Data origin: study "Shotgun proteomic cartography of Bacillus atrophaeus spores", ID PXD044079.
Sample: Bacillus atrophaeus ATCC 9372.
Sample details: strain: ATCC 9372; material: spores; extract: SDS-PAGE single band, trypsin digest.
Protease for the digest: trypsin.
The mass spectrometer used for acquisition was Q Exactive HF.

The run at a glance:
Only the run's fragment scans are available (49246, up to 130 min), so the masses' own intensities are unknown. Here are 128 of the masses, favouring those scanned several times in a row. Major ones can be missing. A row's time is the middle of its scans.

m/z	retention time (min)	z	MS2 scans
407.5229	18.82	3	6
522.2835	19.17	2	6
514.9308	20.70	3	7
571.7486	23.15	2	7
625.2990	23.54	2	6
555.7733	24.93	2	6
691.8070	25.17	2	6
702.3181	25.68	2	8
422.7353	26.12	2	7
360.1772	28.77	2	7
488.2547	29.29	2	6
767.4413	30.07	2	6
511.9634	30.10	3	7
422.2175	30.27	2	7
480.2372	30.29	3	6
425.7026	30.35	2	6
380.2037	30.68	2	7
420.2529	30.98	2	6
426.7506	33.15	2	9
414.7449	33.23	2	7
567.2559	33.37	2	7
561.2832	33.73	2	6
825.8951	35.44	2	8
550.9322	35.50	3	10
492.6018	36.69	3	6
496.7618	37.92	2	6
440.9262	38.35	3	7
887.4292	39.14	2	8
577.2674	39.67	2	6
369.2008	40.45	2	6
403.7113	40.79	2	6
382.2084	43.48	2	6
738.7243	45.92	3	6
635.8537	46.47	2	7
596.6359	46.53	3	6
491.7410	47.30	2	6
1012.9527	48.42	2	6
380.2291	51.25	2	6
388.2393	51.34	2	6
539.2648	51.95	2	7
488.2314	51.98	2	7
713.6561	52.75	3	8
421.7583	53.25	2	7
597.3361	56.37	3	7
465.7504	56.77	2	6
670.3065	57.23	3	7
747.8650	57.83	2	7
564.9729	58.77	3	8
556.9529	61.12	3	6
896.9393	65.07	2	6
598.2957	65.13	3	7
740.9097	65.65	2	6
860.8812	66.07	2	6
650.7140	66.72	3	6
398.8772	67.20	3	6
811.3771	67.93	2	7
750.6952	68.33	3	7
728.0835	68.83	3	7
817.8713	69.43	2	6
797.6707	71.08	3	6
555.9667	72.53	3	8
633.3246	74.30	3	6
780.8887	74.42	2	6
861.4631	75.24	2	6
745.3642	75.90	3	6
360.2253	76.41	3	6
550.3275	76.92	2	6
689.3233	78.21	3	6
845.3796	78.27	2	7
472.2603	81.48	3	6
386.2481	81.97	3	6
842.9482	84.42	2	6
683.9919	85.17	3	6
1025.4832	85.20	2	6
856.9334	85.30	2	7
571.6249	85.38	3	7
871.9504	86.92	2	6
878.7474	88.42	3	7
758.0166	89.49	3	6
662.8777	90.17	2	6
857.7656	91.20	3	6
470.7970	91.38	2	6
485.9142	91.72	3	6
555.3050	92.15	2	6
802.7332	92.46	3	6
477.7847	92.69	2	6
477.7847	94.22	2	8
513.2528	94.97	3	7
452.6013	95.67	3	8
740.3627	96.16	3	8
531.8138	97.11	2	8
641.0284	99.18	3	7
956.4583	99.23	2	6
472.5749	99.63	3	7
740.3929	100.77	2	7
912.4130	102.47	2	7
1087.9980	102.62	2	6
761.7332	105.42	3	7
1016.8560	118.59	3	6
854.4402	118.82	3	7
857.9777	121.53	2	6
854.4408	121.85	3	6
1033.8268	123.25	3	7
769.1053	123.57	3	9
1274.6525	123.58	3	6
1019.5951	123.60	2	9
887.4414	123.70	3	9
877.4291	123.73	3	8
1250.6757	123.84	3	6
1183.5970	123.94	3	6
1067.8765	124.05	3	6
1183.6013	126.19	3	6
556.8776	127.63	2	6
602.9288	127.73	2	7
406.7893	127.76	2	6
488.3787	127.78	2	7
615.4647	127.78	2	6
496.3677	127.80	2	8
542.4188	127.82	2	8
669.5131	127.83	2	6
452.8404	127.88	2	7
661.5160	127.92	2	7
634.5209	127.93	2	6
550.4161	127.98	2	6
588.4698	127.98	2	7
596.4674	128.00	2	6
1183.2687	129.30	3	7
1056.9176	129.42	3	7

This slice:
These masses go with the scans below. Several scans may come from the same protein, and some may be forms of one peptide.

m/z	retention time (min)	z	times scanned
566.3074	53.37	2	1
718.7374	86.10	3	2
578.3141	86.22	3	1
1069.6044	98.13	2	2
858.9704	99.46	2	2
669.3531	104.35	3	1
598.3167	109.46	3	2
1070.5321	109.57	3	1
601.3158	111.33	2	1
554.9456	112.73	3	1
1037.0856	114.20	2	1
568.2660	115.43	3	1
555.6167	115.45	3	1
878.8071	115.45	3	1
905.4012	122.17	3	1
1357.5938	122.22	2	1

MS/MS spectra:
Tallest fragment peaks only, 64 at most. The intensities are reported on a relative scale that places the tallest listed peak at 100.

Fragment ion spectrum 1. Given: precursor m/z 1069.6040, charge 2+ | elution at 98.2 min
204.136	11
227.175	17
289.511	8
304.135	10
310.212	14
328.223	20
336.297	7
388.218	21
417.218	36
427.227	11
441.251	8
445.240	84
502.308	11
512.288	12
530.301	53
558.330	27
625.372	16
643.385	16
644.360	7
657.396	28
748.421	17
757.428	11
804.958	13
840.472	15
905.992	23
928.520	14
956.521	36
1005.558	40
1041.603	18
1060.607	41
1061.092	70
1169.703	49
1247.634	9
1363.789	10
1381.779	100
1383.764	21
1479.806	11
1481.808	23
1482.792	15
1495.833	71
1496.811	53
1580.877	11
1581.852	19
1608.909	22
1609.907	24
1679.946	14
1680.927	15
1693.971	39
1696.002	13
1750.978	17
Assignment: ILTMAINPDKIRDVIGPSGK, firm, 99%
From: Polyribonucleotide nucleotidyltransferase (pnp, A0ABM5LWP3)
Fragment ions:
y2 204.136
b2 227.175
TMA internal 304.135
b3-H2O 310.212
b3 328.223
y4 388.218
LTMA internal 417.218
y5-H2O 427.227
b4-H2O 441.251
y5 445.240
a5 502.308
b5-H2O 512.288
b5 530.301
y6 558.330
b6-H2O 625.372
b6 643.385
y7 657.396
y14^2 748.421
b7 757.428
y15^2 804.958
y16^2 840.472
y17^2 905.992
y9 928.520
y18^2 956.521
y10 1041.603
prec-H2O^2 1060.607
prec-NH3^2 1061.092
y11 1169.703
y13 1381.779
b13 1481.808
y14 1495.833
b14 1580.877
y15 1608.909
y15 13C 1609.907
y16 1679.946
b15 1693.971
b16 1750.978

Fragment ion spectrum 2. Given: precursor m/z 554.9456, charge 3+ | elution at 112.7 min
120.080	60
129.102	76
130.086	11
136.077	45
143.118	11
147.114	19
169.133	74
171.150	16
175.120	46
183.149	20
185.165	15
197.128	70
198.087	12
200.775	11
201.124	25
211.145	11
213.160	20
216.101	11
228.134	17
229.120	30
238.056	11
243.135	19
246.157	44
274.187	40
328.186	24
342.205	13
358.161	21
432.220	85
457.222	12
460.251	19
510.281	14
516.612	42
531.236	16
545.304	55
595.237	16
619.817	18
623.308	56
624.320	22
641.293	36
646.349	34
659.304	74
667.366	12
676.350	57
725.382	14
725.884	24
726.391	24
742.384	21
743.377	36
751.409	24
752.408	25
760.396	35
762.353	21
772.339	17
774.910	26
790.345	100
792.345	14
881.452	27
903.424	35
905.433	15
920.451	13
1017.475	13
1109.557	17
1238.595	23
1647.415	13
Assignment: M[+15.9949]E[-18.0106]ILSSMLNTLGEAR, speculative, 35%; else M[+15.9949]EILS[-18.0106]SMLNTLGEAR, speculative, 25%; else M[+15.9949]EILSS[-18.0106]MLNTLGEAR, speculative, 25%
Localization is not certain.
From: Polyribonucleotide nucleotidyltransferase (pnp, A0ABM5LWP3)
Fragment ions under the best match:
y1 175.120
y2 246.157
y4 432.220
y5 545.304
b6-H2O 641.293
y6 646.349
b6 659.304
y7-H2O 742.384
y7-NH3 743.377
y7 760.396
a7 762.353
b7-H2O 772.339
b7 790.345
b8 903.424
b9 1017.475

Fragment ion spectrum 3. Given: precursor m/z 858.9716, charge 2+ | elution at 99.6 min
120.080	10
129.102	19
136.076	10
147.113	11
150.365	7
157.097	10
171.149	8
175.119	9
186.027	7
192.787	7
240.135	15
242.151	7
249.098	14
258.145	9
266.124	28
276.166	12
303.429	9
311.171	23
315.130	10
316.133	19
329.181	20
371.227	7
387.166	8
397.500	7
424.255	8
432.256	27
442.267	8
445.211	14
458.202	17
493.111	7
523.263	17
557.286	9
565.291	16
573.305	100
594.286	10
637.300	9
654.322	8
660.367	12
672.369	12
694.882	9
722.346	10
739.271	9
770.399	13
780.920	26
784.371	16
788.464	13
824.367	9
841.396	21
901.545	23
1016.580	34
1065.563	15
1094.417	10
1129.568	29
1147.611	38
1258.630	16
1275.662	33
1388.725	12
Assignment: GVTALQMDIKIDGLSR, firm, 99%
From: Polyribonucleotide nucleotidyltransferase (pnp, A0ABM5LWP3)
Fragment ions:
a2 129.102
b2 157.097
y1 175.119
b3-H2O 240.135
b3 258.145
b4-H2O 311.171
b4 329.181
b5-H2O 424.255
y4 432.256
b5 442.267
y6 660.367
y12^2 694.882
y14^2 780.920
y7 788.464
y8 901.545
y9 1016.580
y10 1147.611
y11-NH3 1258.630
y11 1275.662

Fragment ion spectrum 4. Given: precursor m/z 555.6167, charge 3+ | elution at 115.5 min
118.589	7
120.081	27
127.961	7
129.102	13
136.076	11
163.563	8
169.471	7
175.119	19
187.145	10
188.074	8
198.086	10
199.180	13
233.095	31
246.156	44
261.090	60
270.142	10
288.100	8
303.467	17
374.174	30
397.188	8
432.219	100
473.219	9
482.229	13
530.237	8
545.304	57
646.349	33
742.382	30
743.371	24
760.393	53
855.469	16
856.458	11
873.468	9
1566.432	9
Assignment: MEILSSMLNTLGEAR, firm, 99%
From: Polyribonucleotide nucleotidyltransferase (pnp, A0ABM5LWP3)
Fragment ions:
y1 175.119
a2 233.095
y2 246.156
b2 261.090
b3 374.174
y4 432.219
y5 545.304
y6 646.349
y7-H2O 742.382
y7-NH3 743.371
y7 760.393
y8-H2O 855.469
y8-NH3 856.458

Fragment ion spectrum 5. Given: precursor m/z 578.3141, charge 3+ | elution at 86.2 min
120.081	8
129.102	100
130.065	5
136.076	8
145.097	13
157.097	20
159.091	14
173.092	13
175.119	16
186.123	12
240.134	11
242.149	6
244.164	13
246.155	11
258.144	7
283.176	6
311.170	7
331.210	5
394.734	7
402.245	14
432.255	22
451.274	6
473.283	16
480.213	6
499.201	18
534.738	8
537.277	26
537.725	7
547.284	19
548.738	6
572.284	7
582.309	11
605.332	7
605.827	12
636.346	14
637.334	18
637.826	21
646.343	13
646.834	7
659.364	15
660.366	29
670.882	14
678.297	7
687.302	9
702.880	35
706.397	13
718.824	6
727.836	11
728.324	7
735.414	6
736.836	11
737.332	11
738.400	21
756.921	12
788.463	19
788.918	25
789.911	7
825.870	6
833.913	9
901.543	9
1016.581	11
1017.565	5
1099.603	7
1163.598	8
Against scan 3, this peptide measures about 15.99 Da heavier. The peaks in common include that scan's b2, b3, y1, y4, y6, y7, y8 and y9. Moved by the same mass, divided by the ion's charge: scan 3's y10 to 1163.598, y12^2 to 702.880, y14^2 to 788.918.
Assignment: GVTALQM[+15.9949]DIKIDGLSR, firm, 99%
From: Polyribonucleotide nucleotidyltransferase (pnp, A0ABM5LWP3)
Fragment ions:
a2 129.102
TA-CO internal 145.097
b2 157.097
TA internal 173.092
y1 175.119
b3-H2O 240.134
LQ internal 242.149
b3 258.144
b4-H2O 311.170
y7^2 394.734
y4 432.255
y8^2 451.274
b10^2 537.277
y5 547.284
y10^2 582.309
y11-H2O^2 637.334
y11-NH3^2 637.826
y11^2 646.343
y6 660.366
y12-CH4SO^2 670.882
y12^2 702.880
y13-CH4SO^2 706.397
y13^2 738.400
y14-CH4SO^2 756.921
y7 788.463
y14^2 788.918
y8 901.543
y9 1016.581
y10-CH4SO 1099.603
y10 1163.598

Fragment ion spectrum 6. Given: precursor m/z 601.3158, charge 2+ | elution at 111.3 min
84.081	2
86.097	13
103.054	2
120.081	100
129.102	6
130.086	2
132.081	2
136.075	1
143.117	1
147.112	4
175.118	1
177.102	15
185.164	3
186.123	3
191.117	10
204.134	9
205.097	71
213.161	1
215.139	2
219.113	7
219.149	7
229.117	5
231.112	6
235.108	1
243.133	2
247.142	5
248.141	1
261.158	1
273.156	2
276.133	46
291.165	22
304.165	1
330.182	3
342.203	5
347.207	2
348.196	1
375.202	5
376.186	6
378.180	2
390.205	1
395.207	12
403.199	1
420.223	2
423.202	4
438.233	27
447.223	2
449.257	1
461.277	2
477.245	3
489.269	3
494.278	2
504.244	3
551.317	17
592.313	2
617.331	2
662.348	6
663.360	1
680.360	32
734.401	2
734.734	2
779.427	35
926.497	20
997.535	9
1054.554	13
Assignment: FGAFVEIFSGK, firm, 99%
From: Polyribonucleotide nucleotidyltransferase (pnp, A0ABM5LWP3)
Fragment ions:
immonium K-NH3 84.081
immonium L/I 86.097
immonium F 120.081
y1-H2O 129.102
y1-NH3 130.086
y1 147.112
a2 177.102
y2-H2O 186.123
AF-CO internal 191.117
y2 204.134
b2 205.097
EI-CO internal 215.139
AF internal 219.113
FV-CO internal 219.149
VE internal 229.117
FS internal 235.108
EI internal 243.133
FV internal 247.142
a3 248.141
IF internal 261.158
y3-H2O 273.156
b3 276.133
y3 291.165
VEI internal 342.203
GAFV internal 375.202
FVE internal 376.186
a4 395.207
y4-H2O 420.223
b4 423.202
y4 438.233
AFVE internal 447.223
FVEI internal 489.269
y5 551.317
prec-H2O^2 592.313
y6-H2O 662.348
y6 680.360
y7 779.427
y8 926.497
y9 997.535
y10 1054.554

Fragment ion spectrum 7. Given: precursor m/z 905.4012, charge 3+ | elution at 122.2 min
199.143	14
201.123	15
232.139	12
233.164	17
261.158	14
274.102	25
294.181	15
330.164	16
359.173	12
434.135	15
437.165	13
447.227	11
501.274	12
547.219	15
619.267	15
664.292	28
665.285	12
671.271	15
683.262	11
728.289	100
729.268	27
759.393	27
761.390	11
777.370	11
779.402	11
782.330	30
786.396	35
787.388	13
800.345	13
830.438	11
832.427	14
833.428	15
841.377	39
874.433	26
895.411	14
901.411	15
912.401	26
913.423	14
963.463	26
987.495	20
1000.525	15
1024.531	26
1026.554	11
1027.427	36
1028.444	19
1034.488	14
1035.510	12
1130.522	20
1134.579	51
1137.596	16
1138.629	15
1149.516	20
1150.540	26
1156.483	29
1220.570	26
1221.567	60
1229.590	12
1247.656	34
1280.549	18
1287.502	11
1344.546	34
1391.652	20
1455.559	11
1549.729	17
Assignment: SGEYYTVLTDIQGMEDALGDM[+15.9949]DFK, firm, 99%
From: Polyribonucleotide nucleotidyltransferase (pnp, A0ABM5LWP3)
Fragment ions:
b3 274.102
y2 294.181
LTD internal 330.164
b4 437.165
y6-CH4SO 664.292
y5 671.271
b6-H2O 683.262
y6 728.289
y7-CH4SO 777.370
b7-H2O 782.330
b7 800.345
y7 841.377
b8-H2O 895.411
y8 912.401
b8 913.423
y9 1027.427
y20-H2O^2 1130.522
y10 1156.483
y12-CH4SO 1280.549
y11 1287.502
y12 1344.546
y13-NH3 1455.559
Another precursor seems to contribute: FLASGIADAMATWVEAR (2+, m/z 904.96): b2 261.158, y6 761.390, y7 832.427, y8 963.463, y11 1220.570

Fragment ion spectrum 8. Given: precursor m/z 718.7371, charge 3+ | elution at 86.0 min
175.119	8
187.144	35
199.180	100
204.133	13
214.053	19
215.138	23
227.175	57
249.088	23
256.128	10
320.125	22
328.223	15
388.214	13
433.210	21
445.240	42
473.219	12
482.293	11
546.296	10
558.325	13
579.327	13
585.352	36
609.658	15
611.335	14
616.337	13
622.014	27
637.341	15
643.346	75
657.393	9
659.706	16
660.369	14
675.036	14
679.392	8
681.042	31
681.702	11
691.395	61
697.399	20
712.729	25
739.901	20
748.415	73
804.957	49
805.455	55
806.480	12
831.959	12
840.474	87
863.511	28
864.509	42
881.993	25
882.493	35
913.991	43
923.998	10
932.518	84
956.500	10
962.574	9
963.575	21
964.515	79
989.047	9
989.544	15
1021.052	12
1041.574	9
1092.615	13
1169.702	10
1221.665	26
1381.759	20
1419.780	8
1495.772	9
Compared with scan 1, this peptide measures about 16.00 Da heavier. Recurring here: that scan's y4, y5, y6, y7, y11, y14^2, y15^2 and y16^2. Shifted by that mass, divided by the ion's charge: that scan's b5 to 546.296, y17^2 to 913.991, y18^2 to 964.515.
Assignment: ILTM[+15.9949]AINPDKIRDVIGPSGK, firm, 99%
From: Polyribonucleotide nucleotidyltransferase (pnp, A0ABM5LWP3)
Fragment ions:
LT-CO internal 187.144
a2 199.180
y2 204.133
LT internal 215.138
b2 227.175
TM[+15.9949] internal 249.088
TM[+15.9949]A internal 320.125
b3 328.223
y4 388.214
LTM[+15.9949]A internal 433.210
y5 445.240
b5-CH4SO 482.293
b5 546.296
y6 558.325
y11^2 585.352
y18^3 643.346
y7 657.393
y19^3 681.042
y13^2 691.395
prec-CH4SO^3 697.399
prec-H2O^3 712.729
y14-NH3^2 739.901
y14^2 748.415
y15^2 804.957
y15^2 13C 805.455
b8-CH4SO 806.480
y16-NH3^2 831.959
y16^2 840.474
y17-CH4SO^2 881.993
y17-CH4SO^2 13C 882.493
y17^2 913.991
b17-NH3^2 923.998
b17^2 932.518
y18^2 964.515
y19^2 1021.052
y11 1169.702

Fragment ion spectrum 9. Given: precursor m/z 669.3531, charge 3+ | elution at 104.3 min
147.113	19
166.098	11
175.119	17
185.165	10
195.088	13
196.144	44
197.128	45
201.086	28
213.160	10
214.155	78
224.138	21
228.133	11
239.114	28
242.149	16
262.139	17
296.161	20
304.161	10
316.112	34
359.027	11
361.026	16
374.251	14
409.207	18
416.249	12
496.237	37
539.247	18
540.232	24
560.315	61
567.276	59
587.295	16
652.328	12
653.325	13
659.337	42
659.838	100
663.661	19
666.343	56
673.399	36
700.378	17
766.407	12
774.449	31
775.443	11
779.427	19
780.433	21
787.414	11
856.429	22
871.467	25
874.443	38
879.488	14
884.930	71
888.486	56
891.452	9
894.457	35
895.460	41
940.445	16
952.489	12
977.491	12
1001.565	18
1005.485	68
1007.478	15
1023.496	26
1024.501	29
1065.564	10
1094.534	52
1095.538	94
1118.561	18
Assignment: GRMEILSSMLNTLGEARK, firm, 99%
From: Polyribonucleotide nucleotidyltransferase (pnp, A0ABM5LWP3)
Fragment ions:
y1 147.113
y3 374.251
y5 560.315
b5 587.295
y6 673.399
b6 700.378
y7 774.449
b7 787.414
b8-H2O 856.429
y8-NH3 871.467
b8 874.443
y8 888.486
a9 977.491
y9 1001.565
b9 1005.485
b10 1118.561

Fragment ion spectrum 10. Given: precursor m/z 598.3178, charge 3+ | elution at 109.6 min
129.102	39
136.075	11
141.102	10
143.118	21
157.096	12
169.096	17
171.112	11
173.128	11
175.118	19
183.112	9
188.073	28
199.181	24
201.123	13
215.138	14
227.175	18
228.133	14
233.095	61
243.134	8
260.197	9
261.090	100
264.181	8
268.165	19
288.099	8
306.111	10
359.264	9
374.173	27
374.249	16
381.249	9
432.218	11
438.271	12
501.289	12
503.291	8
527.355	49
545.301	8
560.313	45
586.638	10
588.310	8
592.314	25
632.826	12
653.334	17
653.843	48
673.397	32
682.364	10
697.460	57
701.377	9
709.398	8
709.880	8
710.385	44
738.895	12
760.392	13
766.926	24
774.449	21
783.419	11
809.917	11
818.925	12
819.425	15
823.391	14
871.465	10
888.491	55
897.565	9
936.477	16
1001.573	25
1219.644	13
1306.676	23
Relative to scan 4, this peptide measures about 128.10 Da heavier. The peaks in common include that scan's b2 and b3. Shifted by that mass: that scan's y2 to 374.249 (y3 here), y4 to 560.313 (y5 here), y5 to 673.397 (y6 here), y6 to 774.449 (y7 here), y7 to 888.491 (y8 here).
Assignment: MEILSSMLNTLGEARK, firm, 99%
From: Polyribonucleotide nucleotidyltransferase (pnp, A0ABM5LWP3)
Fragment ions:
y1-H2O 129.102
LG-CO internal 143.118
LG internal 171.112
LS-CO internal 173.128
LS-H2O internal 183.112
IL-CO internal 199.181
LS internal 201.123
TL internal 215.138
IL internal 227.175
LN internal 228.133
a2 233.095
EI internal 243.134
b2 261.090
SSM-H2O internal 288.099
SSM internal 306.111
b3 374.173
y3 374.249
y9^2 501.289
y4 503.291
y5 560.313
prec-H2O^3 592.314
y12^2 653.843
y6 673.397
y13-H2O^2 701.377
y13^2 710.385
y14^2 766.926
y7 774.449
y8-NH3 871.465
y8 888.491
y9 1001.573
y11 1219.644
y12 1306.676

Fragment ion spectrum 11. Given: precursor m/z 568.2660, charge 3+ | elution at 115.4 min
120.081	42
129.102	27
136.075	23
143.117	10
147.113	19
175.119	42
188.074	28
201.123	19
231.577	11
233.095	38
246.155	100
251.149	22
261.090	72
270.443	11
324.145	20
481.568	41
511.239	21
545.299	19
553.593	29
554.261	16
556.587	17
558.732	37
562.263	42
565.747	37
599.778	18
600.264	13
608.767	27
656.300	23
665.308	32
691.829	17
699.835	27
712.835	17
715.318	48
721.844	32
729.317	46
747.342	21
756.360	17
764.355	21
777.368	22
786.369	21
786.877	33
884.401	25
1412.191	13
Assignment: MEILSSMLNTLGEAR with a calcium ion in place of two protons (+37.947 Da) (unlocalised), tentative, 40%
From: Polyribonucleotide nucleotidyltransferase (pnp, A0ABM5LWP3), if the peptide is right
Fragment ions:
y1 175.119
a2 233.095
y2 246.155
b2 261.090
y13^3 481.568
prec-H2O^3 562.263
y11^2 608.767
y12-H2O^2 656.300
y12^2 665.308
y13-H2O^2 712.835
y13^2 721.844
y14-H2O^2 777.368
y14^2 786.369
y14^2 13C 786.877

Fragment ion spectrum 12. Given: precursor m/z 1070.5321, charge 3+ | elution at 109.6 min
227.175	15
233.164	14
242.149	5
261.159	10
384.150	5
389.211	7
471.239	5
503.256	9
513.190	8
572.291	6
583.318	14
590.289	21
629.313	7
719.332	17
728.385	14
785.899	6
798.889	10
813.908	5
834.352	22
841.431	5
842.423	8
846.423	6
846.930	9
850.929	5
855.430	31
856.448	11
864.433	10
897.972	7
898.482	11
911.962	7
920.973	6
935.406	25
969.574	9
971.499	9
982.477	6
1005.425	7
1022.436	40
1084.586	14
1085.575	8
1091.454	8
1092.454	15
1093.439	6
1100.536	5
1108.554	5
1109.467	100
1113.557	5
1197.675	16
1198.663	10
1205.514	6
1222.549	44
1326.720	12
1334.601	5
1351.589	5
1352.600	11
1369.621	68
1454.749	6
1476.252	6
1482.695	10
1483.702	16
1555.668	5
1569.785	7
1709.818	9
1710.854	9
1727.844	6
Assignment: IIEDTGVKIDIEQDGTIFISSTDESNNQK, firm, 99%
From: Polyribonucleotide nucleotidyltransferase (pnp, A0ABM5LWP3)
Fragment ions:
b2 227.175
IF-CO internal 233.164
IF internal 261.159
y3 389.211
b4 471.239
y4 503.256
b5 572.291
y5 590.289
b6 629.313
y6 719.332
b7 728.385
b15^2 813.908
y7 834.352
b16-H2O^2 855.430
b16^2 864.433
b17-H2O^2 911.962
b17^2 920.973
y8 935.406
b9 969.574
y9-NH3 1005.425
y9 1022.436
b10 1084.586
b20-H2O^2 1085.575
y10-H2O 1091.454
y10-NH3 1092.454
y10 1109.467
b11 1197.675
y11-NH3 1205.514
y11 1222.549
b12 1326.720
y12-H2O 1351.589
y12-NH3 1352.600
y12 1369.621
b13 1454.749
y13 1482.695
y27-NH3^2 1483.702
b14 1569.785
b16-NH3 1710.854
b16 1727.844

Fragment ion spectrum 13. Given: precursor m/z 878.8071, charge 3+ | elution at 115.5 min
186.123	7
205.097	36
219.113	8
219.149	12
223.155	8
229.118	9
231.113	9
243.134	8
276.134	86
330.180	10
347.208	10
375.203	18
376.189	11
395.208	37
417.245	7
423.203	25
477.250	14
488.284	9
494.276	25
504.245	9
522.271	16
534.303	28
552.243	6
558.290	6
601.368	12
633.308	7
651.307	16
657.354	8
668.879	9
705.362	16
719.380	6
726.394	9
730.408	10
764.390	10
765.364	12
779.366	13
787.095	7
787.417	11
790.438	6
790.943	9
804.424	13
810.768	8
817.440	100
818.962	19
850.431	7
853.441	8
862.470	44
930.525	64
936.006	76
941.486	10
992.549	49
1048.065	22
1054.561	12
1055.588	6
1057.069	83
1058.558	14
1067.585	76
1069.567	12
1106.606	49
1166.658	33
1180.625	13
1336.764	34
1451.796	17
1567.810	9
Compared with scan 6, this peptide measures about 1432.78 Da heavier. The peaks in common include that scan's b2, b3 and b4.
Assignment: FGAFVEIFSGKDGLVHISELALER, firm, 99%
From: Polyribonucleotide nucleotidyltransferase (pnp, A0ABM5LWP3)
Fragment ions:
GK internal 186.123
b2 205.097
AF internal 219.113
VE internal 229.118
EI internal 243.134
b3 276.134
GAFV internal 375.203
FVE internal 376.189
a4 395.208
y3 417.245
b4 423.203
y4 488.284
a5 494.276
b5 522.271
y9^2 534.303
y5 601.368
b6-H2O 633.308
b6 651.307
y12^2 668.879
y13^2 726.394
y6 730.408
b7 764.390
y21^3 787.095
y14^2 790.438
y14^2 13C 790.943
y22^3 810.768
y7 817.440
y15^2 818.962
y16^2 862.470
y8 930.525
y17^2 936.006
y18^2 992.549
y19-H2O^2 1048.065
y19^2 1057.069
y9 1067.585
y20^2 1106.606
y10 1166.658
y12 1336.764
y13 1451.796
b15 1567.810

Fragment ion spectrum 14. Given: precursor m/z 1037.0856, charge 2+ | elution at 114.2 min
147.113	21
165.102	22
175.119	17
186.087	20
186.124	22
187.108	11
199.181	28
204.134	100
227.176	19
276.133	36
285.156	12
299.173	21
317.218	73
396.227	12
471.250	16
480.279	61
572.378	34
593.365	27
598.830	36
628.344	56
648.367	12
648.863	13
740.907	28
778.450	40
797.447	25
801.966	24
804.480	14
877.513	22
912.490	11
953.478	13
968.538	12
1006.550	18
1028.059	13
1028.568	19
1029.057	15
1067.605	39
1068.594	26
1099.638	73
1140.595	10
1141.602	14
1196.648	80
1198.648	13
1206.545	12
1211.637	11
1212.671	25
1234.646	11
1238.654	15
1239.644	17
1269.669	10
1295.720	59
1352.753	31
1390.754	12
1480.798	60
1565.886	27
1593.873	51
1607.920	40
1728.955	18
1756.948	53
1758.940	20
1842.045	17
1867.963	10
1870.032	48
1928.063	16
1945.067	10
Assignment: IIEDLVREVEVGQLYLGK, firm, 99%
From: Polyribonucleotide nucleotidyltransferase (pnp, A0ABM5LWP3)
Fragment ions:
y1 147.113
GQ internal 186.087
y2-H2O 186.124
y2-NH3 187.108
a2 199.181
y2 204.134
b2 227.176
VGQ internal 285.156
GQL internal 299.173
y3 317.218
b4 471.250
y4 480.279
y5 593.365
b10^2 598.830
b11^2 648.367
b11^2 13C 648.863
b13^2 740.907
y7 778.450
b14^2 797.447
y14^2 801.966
y8 877.513
b8 968.538
y9 1006.550
prec-H2O^2 1028.059
prec-NH3^2 1028.568
b9 1067.605
b10 1196.648
y11 1234.646
b11 1295.720
b12 1352.753
y12 1390.754
b13 1480.798
a14 1565.886
b14 1593.873
a15 1728.955
b15 1756.948
a16 1842.045
b16 1870.032

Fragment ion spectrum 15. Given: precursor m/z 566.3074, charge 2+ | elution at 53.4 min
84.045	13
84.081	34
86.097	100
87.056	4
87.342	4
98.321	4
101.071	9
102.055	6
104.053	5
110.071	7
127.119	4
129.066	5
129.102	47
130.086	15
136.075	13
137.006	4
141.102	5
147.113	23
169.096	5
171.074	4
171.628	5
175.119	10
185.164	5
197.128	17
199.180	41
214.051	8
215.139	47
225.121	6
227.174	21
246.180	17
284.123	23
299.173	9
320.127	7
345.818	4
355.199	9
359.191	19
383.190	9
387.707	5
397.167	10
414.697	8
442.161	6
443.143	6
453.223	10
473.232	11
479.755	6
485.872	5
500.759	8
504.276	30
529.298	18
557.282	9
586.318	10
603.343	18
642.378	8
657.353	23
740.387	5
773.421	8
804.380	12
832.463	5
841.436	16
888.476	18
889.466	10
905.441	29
Compared with scan 8, this peptide measures about 1022.59 Da lighter. Recurring here: that scan's b2. Shifted by that mass, divided by the ion's charge: scan 8's y11 to 147.113 (y1 here), y18^2 to 453.223 (y8^2 here).
Assignment: ILTM[+15.9949]AINPDK, firm, 99%
From: Polyribonucleotide nucleotidyltransferase (pnp, A0ABM5LWP3)
Fragment ions:
immonium K-NH3 84.081
immonium L/I 86.097
immonium N 87.056
immonium M 104.053
y1-H2O 129.102
y1-NH3 130.086
y1 147.113
a2 199.180
b2 227.174
AIN internal 299.173
TM[+15.9949]A internal 320.127
y3 359.191
y8^2 453.223
y4 473.232
y9-H2O^2 500.759
y5 586.318
y6 657.353
y7-CH4SO 740.387
b7 773.421
y7 804.380
y8-CH4SO 841.436
y8 905.441

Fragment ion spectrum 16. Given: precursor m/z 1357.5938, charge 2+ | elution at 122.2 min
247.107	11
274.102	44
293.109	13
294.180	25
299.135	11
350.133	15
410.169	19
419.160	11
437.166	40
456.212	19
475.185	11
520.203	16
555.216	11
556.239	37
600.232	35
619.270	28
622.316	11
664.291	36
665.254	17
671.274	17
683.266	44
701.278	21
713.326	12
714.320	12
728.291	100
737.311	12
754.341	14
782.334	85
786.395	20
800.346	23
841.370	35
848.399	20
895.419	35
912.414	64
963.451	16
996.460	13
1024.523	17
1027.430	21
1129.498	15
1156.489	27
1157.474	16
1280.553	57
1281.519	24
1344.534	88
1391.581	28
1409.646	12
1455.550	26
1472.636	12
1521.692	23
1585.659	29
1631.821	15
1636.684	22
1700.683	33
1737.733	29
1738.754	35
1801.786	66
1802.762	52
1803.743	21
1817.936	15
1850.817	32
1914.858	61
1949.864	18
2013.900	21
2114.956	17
The same neutral mass as scan 7, in a different charge state and at about the same time. Shared peaks include that scan's y2, y5, y6, y7, y8, y9, y10 and y12.
Assignment: SGEYYTVLTDIQGMEDALGDM[+15.9949]DFK, firm, 99%
From: Polyribonucleotide nucleotidyltransferase (pnp, A0ABM5LWP3)
Fragment ions:
b3 274.102
y2 294.180
GEY internal 350.133
b4-H2O 419.160
b4 437.166
y4 556.239
b5 600.232
y6-CH4SO 664.291
y5 671.274
b6-H2O 683.266
b6 701.278
y6 728.291
b7-H2O 782.334
b7 800.346
y7 841.370
b8-H2O 895.419
y8 912.414
b9-H2O 996.460
y9 1027.430
b10 1129.498
y10 1156.489
y12 1344.534
b13-H2O 1409.646
y13-NH3 1455.550
y14-CH4SO 1521.692
y14 1585.659
y15 1700.683
y16 1801.786
b16 1802.762
y17 1914.858
y18 2013.900
y19 2114.956

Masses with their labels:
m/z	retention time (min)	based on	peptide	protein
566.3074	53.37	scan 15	ILTM[+15.9949]AINPDK	pnp
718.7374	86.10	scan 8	ILTM[+15.9949]AINPDKIRDVIGPSGK	pnp
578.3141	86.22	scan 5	GVTALQM[+15.9949]DIKIDGLSR	pnp
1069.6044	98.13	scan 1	ILTMAINPDKIRDVIGPSGK	pnp
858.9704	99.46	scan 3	GVTALQMDIKIDGLSR	pnp
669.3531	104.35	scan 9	GRMEILSSMLNTLGEARK	pnp
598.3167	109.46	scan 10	MEILSSMLNTLGEARK	pnp
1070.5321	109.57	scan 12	IIEDTGVKIDIEQDGTIFISSTDESNNQK	pnp
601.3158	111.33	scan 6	FGAFVEIFSGK	pnp
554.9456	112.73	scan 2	M[+15.9949]E[-18.0106]ILSSMLNTLGEAR (site uncertain)	pnp
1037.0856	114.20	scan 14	IIEDLVREVEVGQLYLGK	pnp
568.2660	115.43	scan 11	MEILSSMLNTLGEAR plus a calcium ion in place of two protons (+37.947 Da), site not determined (only a guess)	pnp, if the peptide is right
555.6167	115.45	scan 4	MEILSSMLNTLGEAR	pnp
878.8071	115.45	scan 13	FGAFVEIFSGKDGLVHISELALER	pnp
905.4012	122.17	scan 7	SGEYYTVLTDIQGMEDALGDM[+15.9949]DFK	pnp
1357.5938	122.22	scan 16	SGEYYTVLTDIQGMEDALGDM[+15.9949]DFK	pnp

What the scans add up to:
- Scans 1, 2, 3, 4, 5, 6, 7, 8, 9, 10, 12, 13, 14, 15 and 16: 11 peptides of Polyribonucleotide nucleotidyltransferase (pnp, A0ABM5LWP3). These scans cover residues 472-495, 502-517, 530-547, 556-575, 580-608, 612-629 and 636-659 of its 705 residues. Scan 11 may belong here too.